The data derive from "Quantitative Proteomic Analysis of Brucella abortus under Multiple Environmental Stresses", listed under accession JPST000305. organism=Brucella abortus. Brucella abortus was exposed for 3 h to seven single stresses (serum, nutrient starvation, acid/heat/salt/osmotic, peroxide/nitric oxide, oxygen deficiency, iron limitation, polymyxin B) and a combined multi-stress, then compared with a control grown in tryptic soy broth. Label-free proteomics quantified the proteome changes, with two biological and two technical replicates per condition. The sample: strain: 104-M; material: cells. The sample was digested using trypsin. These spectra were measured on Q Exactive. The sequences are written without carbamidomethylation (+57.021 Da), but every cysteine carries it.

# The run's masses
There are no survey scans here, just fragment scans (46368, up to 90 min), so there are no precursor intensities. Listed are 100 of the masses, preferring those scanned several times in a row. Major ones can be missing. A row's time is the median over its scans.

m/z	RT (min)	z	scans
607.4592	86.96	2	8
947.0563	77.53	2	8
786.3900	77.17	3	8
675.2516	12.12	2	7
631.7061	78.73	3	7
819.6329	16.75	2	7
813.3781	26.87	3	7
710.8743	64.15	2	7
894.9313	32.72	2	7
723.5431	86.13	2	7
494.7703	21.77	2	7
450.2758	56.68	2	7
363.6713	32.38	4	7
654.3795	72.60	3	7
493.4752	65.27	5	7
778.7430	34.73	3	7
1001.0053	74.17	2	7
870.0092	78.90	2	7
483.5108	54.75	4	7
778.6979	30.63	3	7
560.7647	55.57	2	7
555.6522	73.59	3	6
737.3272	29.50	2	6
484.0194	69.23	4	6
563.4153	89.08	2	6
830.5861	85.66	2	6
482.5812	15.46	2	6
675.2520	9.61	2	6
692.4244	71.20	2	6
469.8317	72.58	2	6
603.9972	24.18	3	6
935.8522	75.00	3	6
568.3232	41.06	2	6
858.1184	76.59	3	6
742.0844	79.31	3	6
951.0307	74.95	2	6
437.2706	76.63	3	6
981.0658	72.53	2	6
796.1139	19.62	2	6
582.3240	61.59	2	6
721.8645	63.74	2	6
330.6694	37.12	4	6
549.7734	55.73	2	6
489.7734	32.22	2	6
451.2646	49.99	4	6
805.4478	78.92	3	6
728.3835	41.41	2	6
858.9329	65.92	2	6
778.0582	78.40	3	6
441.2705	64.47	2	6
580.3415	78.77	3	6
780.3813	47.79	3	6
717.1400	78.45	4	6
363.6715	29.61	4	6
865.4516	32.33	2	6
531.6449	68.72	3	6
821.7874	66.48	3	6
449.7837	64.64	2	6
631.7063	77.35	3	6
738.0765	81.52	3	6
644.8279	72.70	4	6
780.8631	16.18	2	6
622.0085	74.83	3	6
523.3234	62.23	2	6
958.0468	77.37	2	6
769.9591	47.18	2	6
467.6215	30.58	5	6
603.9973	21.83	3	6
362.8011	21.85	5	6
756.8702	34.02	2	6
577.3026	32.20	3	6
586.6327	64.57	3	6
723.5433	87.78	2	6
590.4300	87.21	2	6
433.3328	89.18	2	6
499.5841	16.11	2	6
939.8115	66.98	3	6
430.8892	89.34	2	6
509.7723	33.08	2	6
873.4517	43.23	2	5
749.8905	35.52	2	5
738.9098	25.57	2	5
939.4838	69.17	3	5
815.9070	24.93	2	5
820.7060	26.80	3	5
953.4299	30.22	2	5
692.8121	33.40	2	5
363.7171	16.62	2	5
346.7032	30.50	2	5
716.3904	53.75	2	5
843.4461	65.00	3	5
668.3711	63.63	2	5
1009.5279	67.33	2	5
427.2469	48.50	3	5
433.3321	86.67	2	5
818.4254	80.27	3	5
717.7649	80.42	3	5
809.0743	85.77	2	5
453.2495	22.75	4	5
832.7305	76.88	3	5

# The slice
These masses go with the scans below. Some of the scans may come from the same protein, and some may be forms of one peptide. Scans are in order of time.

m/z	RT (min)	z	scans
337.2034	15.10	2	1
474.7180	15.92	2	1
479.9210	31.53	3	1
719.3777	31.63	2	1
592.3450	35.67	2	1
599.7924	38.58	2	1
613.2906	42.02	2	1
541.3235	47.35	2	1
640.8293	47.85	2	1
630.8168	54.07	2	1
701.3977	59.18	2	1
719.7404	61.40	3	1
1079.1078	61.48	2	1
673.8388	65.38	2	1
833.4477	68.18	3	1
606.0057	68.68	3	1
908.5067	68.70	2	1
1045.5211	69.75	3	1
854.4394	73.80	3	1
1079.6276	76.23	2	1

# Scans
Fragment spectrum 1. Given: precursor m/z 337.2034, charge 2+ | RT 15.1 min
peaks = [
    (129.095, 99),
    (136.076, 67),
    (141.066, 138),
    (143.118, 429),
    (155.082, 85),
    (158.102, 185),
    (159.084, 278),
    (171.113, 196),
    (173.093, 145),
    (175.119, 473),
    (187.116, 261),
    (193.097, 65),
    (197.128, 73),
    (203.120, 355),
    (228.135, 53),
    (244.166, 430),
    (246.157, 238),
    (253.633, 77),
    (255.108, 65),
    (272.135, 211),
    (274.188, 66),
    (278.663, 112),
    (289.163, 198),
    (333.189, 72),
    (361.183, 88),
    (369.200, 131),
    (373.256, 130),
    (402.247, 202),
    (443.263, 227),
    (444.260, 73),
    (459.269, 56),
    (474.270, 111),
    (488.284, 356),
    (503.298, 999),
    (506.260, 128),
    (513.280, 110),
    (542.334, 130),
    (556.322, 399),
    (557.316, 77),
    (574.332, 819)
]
Ion assignments: none made
Proposed peptides: not identified

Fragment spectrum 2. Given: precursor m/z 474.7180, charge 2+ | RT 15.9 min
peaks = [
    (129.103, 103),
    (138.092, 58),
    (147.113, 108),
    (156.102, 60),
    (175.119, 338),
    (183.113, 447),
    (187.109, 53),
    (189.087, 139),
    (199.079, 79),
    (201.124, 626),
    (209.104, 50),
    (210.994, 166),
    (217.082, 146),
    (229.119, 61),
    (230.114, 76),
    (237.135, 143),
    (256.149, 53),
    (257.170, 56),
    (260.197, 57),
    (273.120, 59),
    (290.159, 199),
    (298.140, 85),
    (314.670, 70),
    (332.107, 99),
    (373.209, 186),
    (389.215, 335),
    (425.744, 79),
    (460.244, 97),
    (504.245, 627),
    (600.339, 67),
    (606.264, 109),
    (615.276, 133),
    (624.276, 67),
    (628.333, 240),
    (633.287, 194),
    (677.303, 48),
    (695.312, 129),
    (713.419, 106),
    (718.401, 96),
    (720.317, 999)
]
Ion assignments: [(175.119, "y1"), (389.215, "y3"), (504.245, "y4"), (633.287, "y5"), (720.317, "y6"), (229.119, "b2"), (273.120, "y2-17"), (615.276, "y5-18"), (298.140, "b3-18"), (201.124, "a2"), (187.109, "int VS"), (189.087, "int SE-28"), (217.082, "int SE"), (332.107, "int SED")]
Proposed peptides:
  EVSEDVDR | 0.99

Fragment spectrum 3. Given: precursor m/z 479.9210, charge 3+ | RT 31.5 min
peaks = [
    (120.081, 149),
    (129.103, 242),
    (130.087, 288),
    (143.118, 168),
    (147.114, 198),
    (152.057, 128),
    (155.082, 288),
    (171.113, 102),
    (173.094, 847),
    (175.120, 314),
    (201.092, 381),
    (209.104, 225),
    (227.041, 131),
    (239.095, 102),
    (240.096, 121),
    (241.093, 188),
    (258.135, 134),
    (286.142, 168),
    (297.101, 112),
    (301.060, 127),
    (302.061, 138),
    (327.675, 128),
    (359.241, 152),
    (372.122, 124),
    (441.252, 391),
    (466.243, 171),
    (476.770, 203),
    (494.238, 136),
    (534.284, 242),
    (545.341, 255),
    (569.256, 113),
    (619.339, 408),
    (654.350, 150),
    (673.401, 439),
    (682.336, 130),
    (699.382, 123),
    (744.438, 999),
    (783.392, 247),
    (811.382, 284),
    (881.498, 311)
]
Ion assignments: [(175.120, "y1"), (359.241, "y3"), (545.341, "y5"), (673.401, "y6"), (744.438, "y7"), (881.498, "y8"), (441.252, "y8^2+"), (476.770, "y9^2+"), (534.284, "y10^2+"), (619.339, "y12^2+"), (240.096, "b3-18"), (173.094, "a2"), (143.118, "int GL-28"), (171.113, "int GL"), (209.104, "int AH"), (286.142, "int GLD")]
Proposed peptides:
  AEGLDAHAQSVAIR | 0.99

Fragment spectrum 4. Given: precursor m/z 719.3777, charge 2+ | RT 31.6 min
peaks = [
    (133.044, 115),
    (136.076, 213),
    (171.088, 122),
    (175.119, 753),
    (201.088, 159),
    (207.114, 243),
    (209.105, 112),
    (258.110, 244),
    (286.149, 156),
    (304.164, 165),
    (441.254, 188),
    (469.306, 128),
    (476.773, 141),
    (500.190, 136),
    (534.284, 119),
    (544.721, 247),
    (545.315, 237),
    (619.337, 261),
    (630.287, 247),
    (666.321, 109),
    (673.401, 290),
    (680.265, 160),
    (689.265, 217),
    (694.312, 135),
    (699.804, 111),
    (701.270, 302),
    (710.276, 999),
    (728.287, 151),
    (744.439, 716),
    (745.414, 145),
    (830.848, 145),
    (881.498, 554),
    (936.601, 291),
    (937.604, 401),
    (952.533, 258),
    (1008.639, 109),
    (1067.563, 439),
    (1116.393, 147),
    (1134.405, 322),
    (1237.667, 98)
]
The same neutral mass as scan 3, in a different charge state and at about the same time. Recurring here: scan 3's y1, y6, y7, y8, y8^2+, y9^2+, y10^2+ and y12^2+.
Ion assignments: [(175.119, "y1"), (673.401, "y6"), (744.439, "y7"), (881.498, "y8"), (441.254, "y8^2+"), (952.533, "y9"), (476.773, "y9^2+"), (1067.563, "y10"), (534.284, "y10^2+"), (1237.667, "y12"), (619.337, "y12^2+"), (201.088, "b2"), (258.110, "b3"), (694.312, "b7"), (666.321, "a7"), (209.105, "int AH")]
Proposed peptides:
  AEGLDAHAQSVAIR | 0.99

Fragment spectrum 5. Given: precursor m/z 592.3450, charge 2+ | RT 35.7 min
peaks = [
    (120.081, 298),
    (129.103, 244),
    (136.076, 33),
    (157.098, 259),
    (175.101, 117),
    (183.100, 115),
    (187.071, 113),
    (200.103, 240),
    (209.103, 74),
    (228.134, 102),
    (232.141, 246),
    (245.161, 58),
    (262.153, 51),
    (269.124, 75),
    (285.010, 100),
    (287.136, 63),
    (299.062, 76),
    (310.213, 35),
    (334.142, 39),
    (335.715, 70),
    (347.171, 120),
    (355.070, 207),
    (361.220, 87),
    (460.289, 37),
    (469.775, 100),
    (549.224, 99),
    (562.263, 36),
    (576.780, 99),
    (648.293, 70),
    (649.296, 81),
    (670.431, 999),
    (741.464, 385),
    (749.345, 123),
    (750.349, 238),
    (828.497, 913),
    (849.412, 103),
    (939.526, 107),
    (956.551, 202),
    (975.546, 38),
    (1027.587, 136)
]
Ion assignments: [(262.153, "y2"), (361.220, "y3"), (460.289, "y4"), (670.431, "y6"), (335.715, "y6^2+"), (741.464, "y7"), (828.497, "y8"), (956.551, "y9"), (1027.587, "y10"), (157.098, "b2"), (228.134, "b3"), (939.526, "y9-17"), (469.775, "y9-18^2+"), (129.103, "a2"), (200.103, "int AQ"), (269.124, "int AQS-18"), (287.136, "int AQS"), (310.213, "int PLV")]
Proposed peptides:
  GVAQSAPLVVSR | 0.99

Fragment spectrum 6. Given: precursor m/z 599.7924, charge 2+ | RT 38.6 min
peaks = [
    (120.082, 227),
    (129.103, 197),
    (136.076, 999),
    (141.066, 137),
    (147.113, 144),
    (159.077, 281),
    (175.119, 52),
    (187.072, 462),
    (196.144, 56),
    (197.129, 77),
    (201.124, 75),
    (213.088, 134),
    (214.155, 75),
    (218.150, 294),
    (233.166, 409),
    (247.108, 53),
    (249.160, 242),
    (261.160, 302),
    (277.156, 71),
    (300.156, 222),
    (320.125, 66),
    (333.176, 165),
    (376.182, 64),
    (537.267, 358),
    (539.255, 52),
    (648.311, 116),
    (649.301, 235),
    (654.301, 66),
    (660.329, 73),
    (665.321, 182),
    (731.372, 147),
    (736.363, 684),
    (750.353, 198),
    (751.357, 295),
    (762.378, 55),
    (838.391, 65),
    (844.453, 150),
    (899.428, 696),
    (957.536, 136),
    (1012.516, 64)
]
Ion assignments: [(147.113, "y1"), (218.150, "y2"), (333.176, "y3"), (537.267, "y5"), (665.321, "y6"), (736.363, "y7"), (899.428, "y8"), (1012.516, "y9"), (187.072, "b2"), (300.156, "b3"), (129.103, "y1-18"), (201.124, "y2-17"), (159.077, "a2"), (249.160, "int IY-28"), (277.156, "int IY"), (320.125, "int GFD"), (120.082, "immonium F"), (136.076, "immonium Y")]
Proposed peptides:
  GEIYAQGFDAK | 0.99
Probable co-eluting peptide: QIILATSPEAR/2 at m/z 599.84, with y1 175.119, y6 660.329, y7 731.372, y8 844.453, y9 957.536

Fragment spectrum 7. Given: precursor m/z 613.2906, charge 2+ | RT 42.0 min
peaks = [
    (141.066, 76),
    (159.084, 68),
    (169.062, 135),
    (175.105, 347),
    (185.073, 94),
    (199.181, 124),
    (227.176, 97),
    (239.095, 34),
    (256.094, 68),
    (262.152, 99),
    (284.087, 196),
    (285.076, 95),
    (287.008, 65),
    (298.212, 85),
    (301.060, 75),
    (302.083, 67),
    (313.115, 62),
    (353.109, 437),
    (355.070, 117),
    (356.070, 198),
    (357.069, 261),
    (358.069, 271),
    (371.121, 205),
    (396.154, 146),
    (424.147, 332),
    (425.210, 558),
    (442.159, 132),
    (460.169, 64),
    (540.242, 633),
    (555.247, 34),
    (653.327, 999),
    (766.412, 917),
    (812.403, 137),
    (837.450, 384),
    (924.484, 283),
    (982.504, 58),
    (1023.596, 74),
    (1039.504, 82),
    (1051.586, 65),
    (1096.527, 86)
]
Ion assignments: [(262.152, "y2"), (425.210, "y3"), (540.242, "y4"), (653.327, "y5"), (766.412, "y6"), (837.450, "y7"), (924.484, "y8"), (1039.504, "y9"), (1096.527, "y10"), (460.169, "b5"), (169.062, "b2-18"), (284.087, "b3-18"), (371.121, "b4-18"), (442.159, "b5-18"), (555.247, "b6-18"), (199.181, "int LL-28"), (227.176, "int LL"), (298.212, "int ALL")]
Proposed peptides:
  EGDSALLDYSR | 0.99

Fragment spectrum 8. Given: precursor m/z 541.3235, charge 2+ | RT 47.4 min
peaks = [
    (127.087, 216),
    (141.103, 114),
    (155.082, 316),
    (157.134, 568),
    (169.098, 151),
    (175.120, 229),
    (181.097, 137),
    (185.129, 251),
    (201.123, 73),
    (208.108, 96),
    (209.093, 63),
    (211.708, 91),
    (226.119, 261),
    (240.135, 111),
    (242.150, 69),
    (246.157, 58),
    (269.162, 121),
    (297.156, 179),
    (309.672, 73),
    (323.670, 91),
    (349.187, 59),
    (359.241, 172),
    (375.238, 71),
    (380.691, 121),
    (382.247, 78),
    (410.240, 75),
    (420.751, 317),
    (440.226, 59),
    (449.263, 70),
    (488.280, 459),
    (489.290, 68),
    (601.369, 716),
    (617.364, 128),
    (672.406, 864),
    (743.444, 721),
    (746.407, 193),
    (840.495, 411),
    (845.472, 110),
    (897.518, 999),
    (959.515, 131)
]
Ion assignments: [(175.120, "y1"), (246.157, "y2"), (359.241, "y3"), (488.280, "y4"), (601.369, "y5"), (672.406, "y6"), (743.444, "y7"), (840.495, "y8"), (420.751, "y8^2+"), (897.518, "y9"), (449.263, "y9^2+"), (185.129, "b2"), (242.150, "b3"), (410.240, "b5"), (157.134, "a2"), (382.247, "a5"), (127.087, "int GP-28"), (141.103, "int PA-28"), (155.082, "int GP"), (169.098, "int PA"), (226.119, "int GPA"), (240.135, "int PAA"), (297.156, "int GPAA")]
Proposed peptides:
  ALGPAAIEIAR | 0.99

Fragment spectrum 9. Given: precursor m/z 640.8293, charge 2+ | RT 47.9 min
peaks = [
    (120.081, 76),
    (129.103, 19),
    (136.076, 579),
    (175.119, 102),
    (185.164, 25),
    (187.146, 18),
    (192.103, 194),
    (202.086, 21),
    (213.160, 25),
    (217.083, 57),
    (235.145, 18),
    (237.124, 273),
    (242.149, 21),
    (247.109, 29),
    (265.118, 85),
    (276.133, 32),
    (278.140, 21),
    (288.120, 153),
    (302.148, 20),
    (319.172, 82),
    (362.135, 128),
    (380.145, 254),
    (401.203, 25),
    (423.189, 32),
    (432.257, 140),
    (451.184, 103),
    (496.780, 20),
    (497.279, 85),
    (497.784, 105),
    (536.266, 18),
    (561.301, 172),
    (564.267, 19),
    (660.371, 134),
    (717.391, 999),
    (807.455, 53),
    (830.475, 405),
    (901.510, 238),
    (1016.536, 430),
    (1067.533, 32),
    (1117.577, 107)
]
Ion assignments: [(175.119, "y1"), (319.172, "y3"), (432.257, "y4"), (561.301, "y5"), (660.371, "y6"), (717.391, "y7"), (830.475, "y8"), (901.510, "y9"), (1016.536, "y10"), (1117.577, "y11"), (265.118, "b2"), (380.145, "b3"), (451.184, "b4"), (564.267, "b5"), (302.148, "y3-17"), (247.109, "b2-18"), (362.135, "b3-18"), (237.124, "a2"), (423.189, "a4"), (217.083, "int TD"), (242.149, "int ALG"), (288.120, "int TDA"), (401.203, "int TDAL"), (136.076, "immonium Y")]
Proposed peptides:
  YTDALGVELGSR | 0.99

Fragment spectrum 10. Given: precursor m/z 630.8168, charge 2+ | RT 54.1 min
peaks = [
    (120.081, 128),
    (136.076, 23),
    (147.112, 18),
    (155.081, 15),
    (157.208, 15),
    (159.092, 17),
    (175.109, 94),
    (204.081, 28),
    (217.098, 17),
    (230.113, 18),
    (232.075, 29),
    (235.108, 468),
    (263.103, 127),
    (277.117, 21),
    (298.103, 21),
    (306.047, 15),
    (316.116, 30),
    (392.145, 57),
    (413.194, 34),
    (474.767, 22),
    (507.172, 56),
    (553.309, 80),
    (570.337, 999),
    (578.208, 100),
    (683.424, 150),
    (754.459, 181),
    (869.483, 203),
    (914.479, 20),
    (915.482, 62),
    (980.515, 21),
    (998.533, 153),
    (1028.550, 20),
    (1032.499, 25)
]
Ion assignments: [(570.337, "y5"), (683.424, "y6"), (754.459, "y7"), (869.483, "y8"), (998.533, "y9"), (263.103, "b2"), (392.145, "b3"), (507.172, "b4"), (578.208, "b5"), (553.309, "y5-17"), (980.515, "y9-18"), (235.108, "a2"), (277.117, "int FE"), (298.103, "int EDA-18"), (316.116, "int EDA"), (120.081, "immonium F")]
Proposed peptides:
  DFEDAIPLANR | 0.99

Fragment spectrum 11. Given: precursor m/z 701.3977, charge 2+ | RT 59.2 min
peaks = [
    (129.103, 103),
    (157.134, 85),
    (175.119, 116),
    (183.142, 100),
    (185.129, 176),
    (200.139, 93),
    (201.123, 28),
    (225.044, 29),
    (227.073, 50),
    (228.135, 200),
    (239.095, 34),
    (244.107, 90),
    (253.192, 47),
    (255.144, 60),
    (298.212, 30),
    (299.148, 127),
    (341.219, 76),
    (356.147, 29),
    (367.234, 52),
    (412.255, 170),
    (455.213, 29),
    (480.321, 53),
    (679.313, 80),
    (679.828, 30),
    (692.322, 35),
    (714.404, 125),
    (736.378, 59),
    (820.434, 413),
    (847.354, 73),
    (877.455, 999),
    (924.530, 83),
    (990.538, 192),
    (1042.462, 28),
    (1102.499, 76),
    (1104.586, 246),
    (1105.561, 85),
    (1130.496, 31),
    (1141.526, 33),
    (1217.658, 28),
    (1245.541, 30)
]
Ion assignments: [(175.119, "y1"), (820.434, "y8"), (877.455, "y9"), (990.538, "y10"), (1104.586, "y11"), (1217.658, "y12"), (185.129, "b2"), (298.212, "b3"), (412.255, "b4"), (157.134, "a2"), (200.139, "int IN-28"), (228.135, "int IN"), (341.219, "int INI")]
Proposed peptides:
  IAINIGPGSFTGVR | 0.90

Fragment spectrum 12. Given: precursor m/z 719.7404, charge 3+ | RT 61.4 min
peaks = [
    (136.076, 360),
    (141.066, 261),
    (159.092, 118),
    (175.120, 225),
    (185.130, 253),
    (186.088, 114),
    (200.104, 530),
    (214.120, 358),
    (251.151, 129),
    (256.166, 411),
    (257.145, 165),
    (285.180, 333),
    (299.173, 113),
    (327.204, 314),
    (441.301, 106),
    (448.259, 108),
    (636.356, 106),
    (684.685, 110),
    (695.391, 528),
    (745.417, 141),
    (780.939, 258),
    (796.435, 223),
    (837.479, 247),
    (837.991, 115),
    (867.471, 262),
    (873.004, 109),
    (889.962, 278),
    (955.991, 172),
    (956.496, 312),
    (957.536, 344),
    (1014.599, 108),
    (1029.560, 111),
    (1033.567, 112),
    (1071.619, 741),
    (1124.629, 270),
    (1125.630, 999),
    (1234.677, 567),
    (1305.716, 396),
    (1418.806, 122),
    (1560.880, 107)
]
Ion assignments: [(1014.599, "y9"), (1071.619, "y10"), (1234.677, "y11"), (1305.716, "y12"), (1418.806, "y13"), (745.417, "y14^2+"), (1560.880, "y15"), (780.939, "y15^2+"), (837.479, "y16^2+"), (873.004, "y17^2+"), (1029.560, "y21^2+"), (214.120, "b3"), (186.088, "int GGA"), (256.166, "int AIA"), (327.204, "int AIAA"), (136.076, "immonium Y")]
Proposed peptides:
  VGGAQAIAALAYGTETIRPVAK | 0.99

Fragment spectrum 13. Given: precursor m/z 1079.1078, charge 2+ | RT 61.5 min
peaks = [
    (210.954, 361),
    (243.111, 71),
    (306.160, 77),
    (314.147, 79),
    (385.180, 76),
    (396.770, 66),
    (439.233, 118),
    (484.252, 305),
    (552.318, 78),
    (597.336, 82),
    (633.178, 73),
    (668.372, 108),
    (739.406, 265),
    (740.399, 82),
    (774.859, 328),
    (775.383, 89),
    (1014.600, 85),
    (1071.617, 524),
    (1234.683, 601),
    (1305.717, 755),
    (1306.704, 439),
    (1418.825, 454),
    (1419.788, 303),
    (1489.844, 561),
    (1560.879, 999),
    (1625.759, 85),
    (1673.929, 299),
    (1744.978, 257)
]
The same neutral mass as scan 12, at another charge and at about the same time. The peaks in common include scan 12's y9, y10, y11, y12 and y15.
Ion assignments: [(1014.600, "y9"), (1071.617, "y10"), (1234.683, "y11"), (1305.717, "y12"), (1489.844, "y14"), (1560.879, "y15"), (1744.978, "y17"), (484.252, "b6"), (597.336, "b7"), (668.372, "b8"), (739.406, "b9"), (314.147, "int GGAQ")]
Proposed peptides:
  VGGAQAIAALAYGTETIRPVAK | 0.90

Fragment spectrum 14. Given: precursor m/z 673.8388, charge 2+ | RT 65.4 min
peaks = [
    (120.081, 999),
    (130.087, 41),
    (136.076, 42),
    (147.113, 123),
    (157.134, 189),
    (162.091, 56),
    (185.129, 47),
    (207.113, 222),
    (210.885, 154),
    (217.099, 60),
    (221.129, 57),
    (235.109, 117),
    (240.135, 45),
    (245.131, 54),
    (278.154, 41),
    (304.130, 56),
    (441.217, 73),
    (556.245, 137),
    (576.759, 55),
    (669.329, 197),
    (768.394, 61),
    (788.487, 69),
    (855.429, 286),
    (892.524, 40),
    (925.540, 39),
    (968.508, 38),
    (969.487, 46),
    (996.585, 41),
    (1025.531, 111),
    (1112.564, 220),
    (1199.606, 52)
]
Ion assignments: [(147.113, "y1"), (278.154, "y2"), (441.217, "y3"), (556.245, "y4"), (669.329, "y5"), (768.394, "y6"), (855.429, "y7"), (968.508, "y8"), (1025.531, "y9"), (1112.564, "y10"), (1199.606, "y11"), (235.109, "b2"), (130.087, "y1-17"), (217.099, "b2-18"), (304.130, "b3-18"), (207.113, "a2"), (120.081, "immonium F"), (136.076, "immonium Y")]
Proposed peptides:
  FSSGLSVLDYMK | 0.99

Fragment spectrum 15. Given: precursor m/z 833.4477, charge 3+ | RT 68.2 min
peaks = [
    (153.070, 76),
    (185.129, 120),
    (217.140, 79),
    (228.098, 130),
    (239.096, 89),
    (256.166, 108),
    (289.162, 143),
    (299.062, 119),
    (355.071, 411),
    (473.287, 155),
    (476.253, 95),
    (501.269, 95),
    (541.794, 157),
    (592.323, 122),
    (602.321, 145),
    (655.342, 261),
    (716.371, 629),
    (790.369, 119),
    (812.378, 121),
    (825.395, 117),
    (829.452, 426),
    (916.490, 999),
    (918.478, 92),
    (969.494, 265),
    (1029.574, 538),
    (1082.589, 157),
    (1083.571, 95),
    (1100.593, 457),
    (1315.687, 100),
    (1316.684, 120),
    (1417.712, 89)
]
Ion assignments: [(289.162, "y3"), (473.287, "y5"), (602.321, "y6"), (716.371, "y7"), (829.452, "y8"), (916.490, "y9"), (1029.574, "y10"), (1100.593, "y11"), (1315.687, "y14"), (185.129, "b2"), (256.166, "b3"), (655.342, "b7"), (969.494, "b10"), (1082.589, "b11"), (1083.571, "y11-17"), (541.794, "y11-18^2+"), (1316.684, "y14 isotope")]
Proposed peptides:
  LAAAQAENTVLTGSAALSINEALGGR | 0.99

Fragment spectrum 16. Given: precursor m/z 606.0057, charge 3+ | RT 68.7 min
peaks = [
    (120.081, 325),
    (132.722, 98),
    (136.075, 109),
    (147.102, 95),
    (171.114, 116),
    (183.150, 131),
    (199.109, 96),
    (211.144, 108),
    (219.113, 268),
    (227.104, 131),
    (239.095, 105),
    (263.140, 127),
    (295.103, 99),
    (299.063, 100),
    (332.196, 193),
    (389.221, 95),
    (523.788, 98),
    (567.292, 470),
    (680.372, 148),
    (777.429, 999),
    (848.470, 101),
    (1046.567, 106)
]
Ion assignments: [(567.292, "y5"), (680.372, "y6"), (777.429, "y7"), (389.221, "y7^2+"), (848.470, "y8"), (1046.567, "y10"), (523.788, "y10^2+"), (219.113, "b2"), (332.196, "b3"), (171.114, "int IG"), (183.150, "int LP-28"), (199.109, "int PT"), (211.144, "int LP"), (227.104, "int PE"), (120.081, "immonium F"), (136.075, "immonium Y")]
Proposed peptides:
  FALVLPEPTAPIGTYAR | 0.90

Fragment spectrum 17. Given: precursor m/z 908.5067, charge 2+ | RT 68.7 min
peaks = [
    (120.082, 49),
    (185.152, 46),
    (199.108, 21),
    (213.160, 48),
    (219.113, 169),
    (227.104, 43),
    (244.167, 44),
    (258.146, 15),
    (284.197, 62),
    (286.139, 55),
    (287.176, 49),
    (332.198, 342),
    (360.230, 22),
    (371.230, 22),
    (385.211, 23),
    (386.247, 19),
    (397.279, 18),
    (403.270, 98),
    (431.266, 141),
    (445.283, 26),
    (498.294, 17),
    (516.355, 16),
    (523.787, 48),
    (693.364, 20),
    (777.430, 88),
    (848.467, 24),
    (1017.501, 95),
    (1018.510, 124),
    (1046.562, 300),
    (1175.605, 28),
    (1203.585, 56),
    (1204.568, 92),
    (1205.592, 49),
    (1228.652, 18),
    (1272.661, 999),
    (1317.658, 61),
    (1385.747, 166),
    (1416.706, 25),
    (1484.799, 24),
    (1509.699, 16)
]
The same neutral mass as scan 16, in a different charge state and at about the same time. Recurring here: scan 16's b2, b3, y7, y8, y10 and y10^2+.
Ion assignments: [(777.430, "y7"), (848.467, "y8"), (1046.562, "y10"), (523.787, "y10^2+"), (1175.605, "y11"), (1272.661, "y12"), (1385.747, "y13"), (1484.799, "y14"), (219.113, "b2"), (332.198, "b3"), (431.266, "b4"), (403.270, "a4"), (199.108, "int PT"), (213.160, "int LV"), (227.104, "int PE"), (284.197, "int ALV"), (397.279, "int ALVL"), (120.082, "immonium F")]
Proposed peptides:
  FALVLPEPTAPIGTYAR | 0.99

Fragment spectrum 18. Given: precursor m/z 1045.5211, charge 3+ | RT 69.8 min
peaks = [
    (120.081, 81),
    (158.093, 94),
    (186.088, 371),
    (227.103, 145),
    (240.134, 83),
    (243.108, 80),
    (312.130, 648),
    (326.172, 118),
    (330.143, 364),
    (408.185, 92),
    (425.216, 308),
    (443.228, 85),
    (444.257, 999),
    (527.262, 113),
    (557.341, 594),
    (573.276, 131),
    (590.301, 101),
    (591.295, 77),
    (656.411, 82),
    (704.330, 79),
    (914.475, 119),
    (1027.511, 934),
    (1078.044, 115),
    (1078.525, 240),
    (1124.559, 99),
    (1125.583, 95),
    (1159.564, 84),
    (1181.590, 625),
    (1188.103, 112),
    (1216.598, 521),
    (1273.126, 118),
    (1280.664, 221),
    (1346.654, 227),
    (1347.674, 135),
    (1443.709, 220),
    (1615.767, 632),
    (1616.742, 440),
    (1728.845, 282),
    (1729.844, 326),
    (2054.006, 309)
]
Ion assignments: [(444.257, "y4"), (557.341, "y5"), (656.411, "y6"), (1124.559, "y10"), (1181.590, "y11"), (591.295, "y11^2+"), (1280.664, "y12"), (1443.709, "y13"), (1615.767, "y15"), (1728.845, "y16"), (914.475, "y17^2+"), (2054.006, "y19"), (1027.511, "y19^2+"), (1078.044, "y20^2+"), (1159.564, "y21^2+"), (1216.598, "y23^2+"), (1273.126, "y24^2+"), (1346.654, "y25^2+"), (186.088, "b2"), (243.108, "b3"), (330.143, "b4"), (443.228, "b5"), (590.301, "b6"), (312.130, "b4-18"), (425.216, "b5-18"), (573.276, "b6-17"), (158.093, "a2"), (227.103, "int PE"), (326.172, "int PEV"), (120.081, "immonium F"), (1729.844, "y16 isotope")]
Proposed peptides:
  NAGSIFIGGYTPEVIGDYVGGCNHVLPTAR | 0.99

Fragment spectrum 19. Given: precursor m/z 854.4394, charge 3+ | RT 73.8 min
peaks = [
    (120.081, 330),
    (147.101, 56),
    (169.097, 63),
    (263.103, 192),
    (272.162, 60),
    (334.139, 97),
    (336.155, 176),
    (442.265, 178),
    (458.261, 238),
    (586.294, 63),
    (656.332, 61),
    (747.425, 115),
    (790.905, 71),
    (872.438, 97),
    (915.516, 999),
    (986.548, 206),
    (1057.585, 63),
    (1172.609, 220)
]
Ion assignments: [(747.425, "y7"), (915.516, "y9"), (458.261, "y9^2+"), (986.548, "y10"), (1057.585, "y11"), (1172.609, "y12"), (272.162, "b3"), (442.265, "b5"), (872.438, "b9"), (169.097, "int AP"), (263.103, "int FD"), (334.139, "int AFD"), (120.081, "immonium F")]
Proposed peptides:
  TGIAVTEAEIDAAFDAAPASTVEALK | 0.90

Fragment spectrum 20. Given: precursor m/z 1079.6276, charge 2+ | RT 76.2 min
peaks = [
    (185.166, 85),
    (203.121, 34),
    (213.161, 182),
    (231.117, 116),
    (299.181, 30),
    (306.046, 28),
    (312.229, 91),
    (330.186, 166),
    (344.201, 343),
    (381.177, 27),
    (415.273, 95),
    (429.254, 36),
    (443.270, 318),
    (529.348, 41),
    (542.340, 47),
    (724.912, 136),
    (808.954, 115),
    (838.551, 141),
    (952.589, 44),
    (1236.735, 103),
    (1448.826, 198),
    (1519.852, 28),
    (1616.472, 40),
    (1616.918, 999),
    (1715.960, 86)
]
Ion assignments: [(529.348, "y5"), (838.551, "y8"), (952.589, "y9"), (1236.735, "y12"), (1448.826, "y14"), (724.912, "y14^2+"), (1519.852, "y15"), (1616.918, "y16"), (808.954, "y16^2+"), (1715.960, "y17"), (213.161, "b2"), (344.201, "b3"), (443.270, "b4"), (542.340, "b5"), (299.181, "y3-18"), (185.166, "a2"), (415.273, "a4"), (203.121, "int VM-28"), (231.117, "int VM"), (312.229, "int VLV"), (330.186, "int VMV"), (381.177, "int PAPD"), (429.254, "int VMVV")]
Proposed peptides:
  IVMVVPAPDGNLNPLVLVAAR | 0.99

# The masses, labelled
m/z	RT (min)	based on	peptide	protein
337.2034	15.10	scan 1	no label	-
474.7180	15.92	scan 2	EVSEDVDR	hisD
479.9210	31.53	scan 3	AEGLDAHAQSVAIR	hisD
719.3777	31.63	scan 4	AEGLDAHAQSVAIR	hisD
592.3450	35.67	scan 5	GVAQSAPLVVSR	Protease, hypothetical (Q57AB4)
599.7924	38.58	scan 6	GEIYAQGFDAK	Protease, hypothetical (Q57AB4)
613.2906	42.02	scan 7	EGDSALLDYSR	hisD
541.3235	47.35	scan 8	ALGPAAIEIAR	hisD
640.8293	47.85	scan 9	YTDALGVELGSR	hisD
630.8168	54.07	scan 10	DFEDAIPLANR	hisD
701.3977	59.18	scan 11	IAINIGPGSFTGVR	Protease, hypothetical (Q57AB4)
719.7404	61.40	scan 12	VGGAQAIAALAYGTETIRPVAK	hisD
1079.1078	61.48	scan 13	VGGAQAIAALAYGTETIRPVAK	hisD
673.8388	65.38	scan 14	FSSGLSVLDYMK	hisD
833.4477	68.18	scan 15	LAAAQAENTVLTGSAALSINEALGGR	Protease, hypothetical (Q57AB4)
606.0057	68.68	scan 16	FALVLPEPTAPIGTYAR	Protease, hypothetical (Q57AB4)
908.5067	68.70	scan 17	FALVLPEPTAPIGTYAR	Protease, hypothetical (Q57AB4)
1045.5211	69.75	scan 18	NAGSIFIGGYTPEVIGDYVGGCNHVLPTAR	hisD
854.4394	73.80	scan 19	TGIAVTEAEIDAAFDAAPASTVEALK	hisD
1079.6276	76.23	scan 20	IVMVVPAPDGNLNPLVLVAAR	hisD

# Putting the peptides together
- Scans 2, 3, 4, 7, 8, 9, 10, 12, 13, 14, 18, 19 and 20: 11 peptides of Histidinol dehydrogenase (hisD, Q57F99). These scans cover residues 25-32, 44-54, 64-89, 109-120, 157-177, 187-208, 313-323, 345-374, 378-389 and 403-427 of its 430 residues.
- Scans 5, 6, 11, 15, 16 and 17: 5 peptides of Protease, hypothetical (BruAb1_2124, Q57AB4). These scans cover residues 94-107, 155-177 and 183-225 of its 261 residues.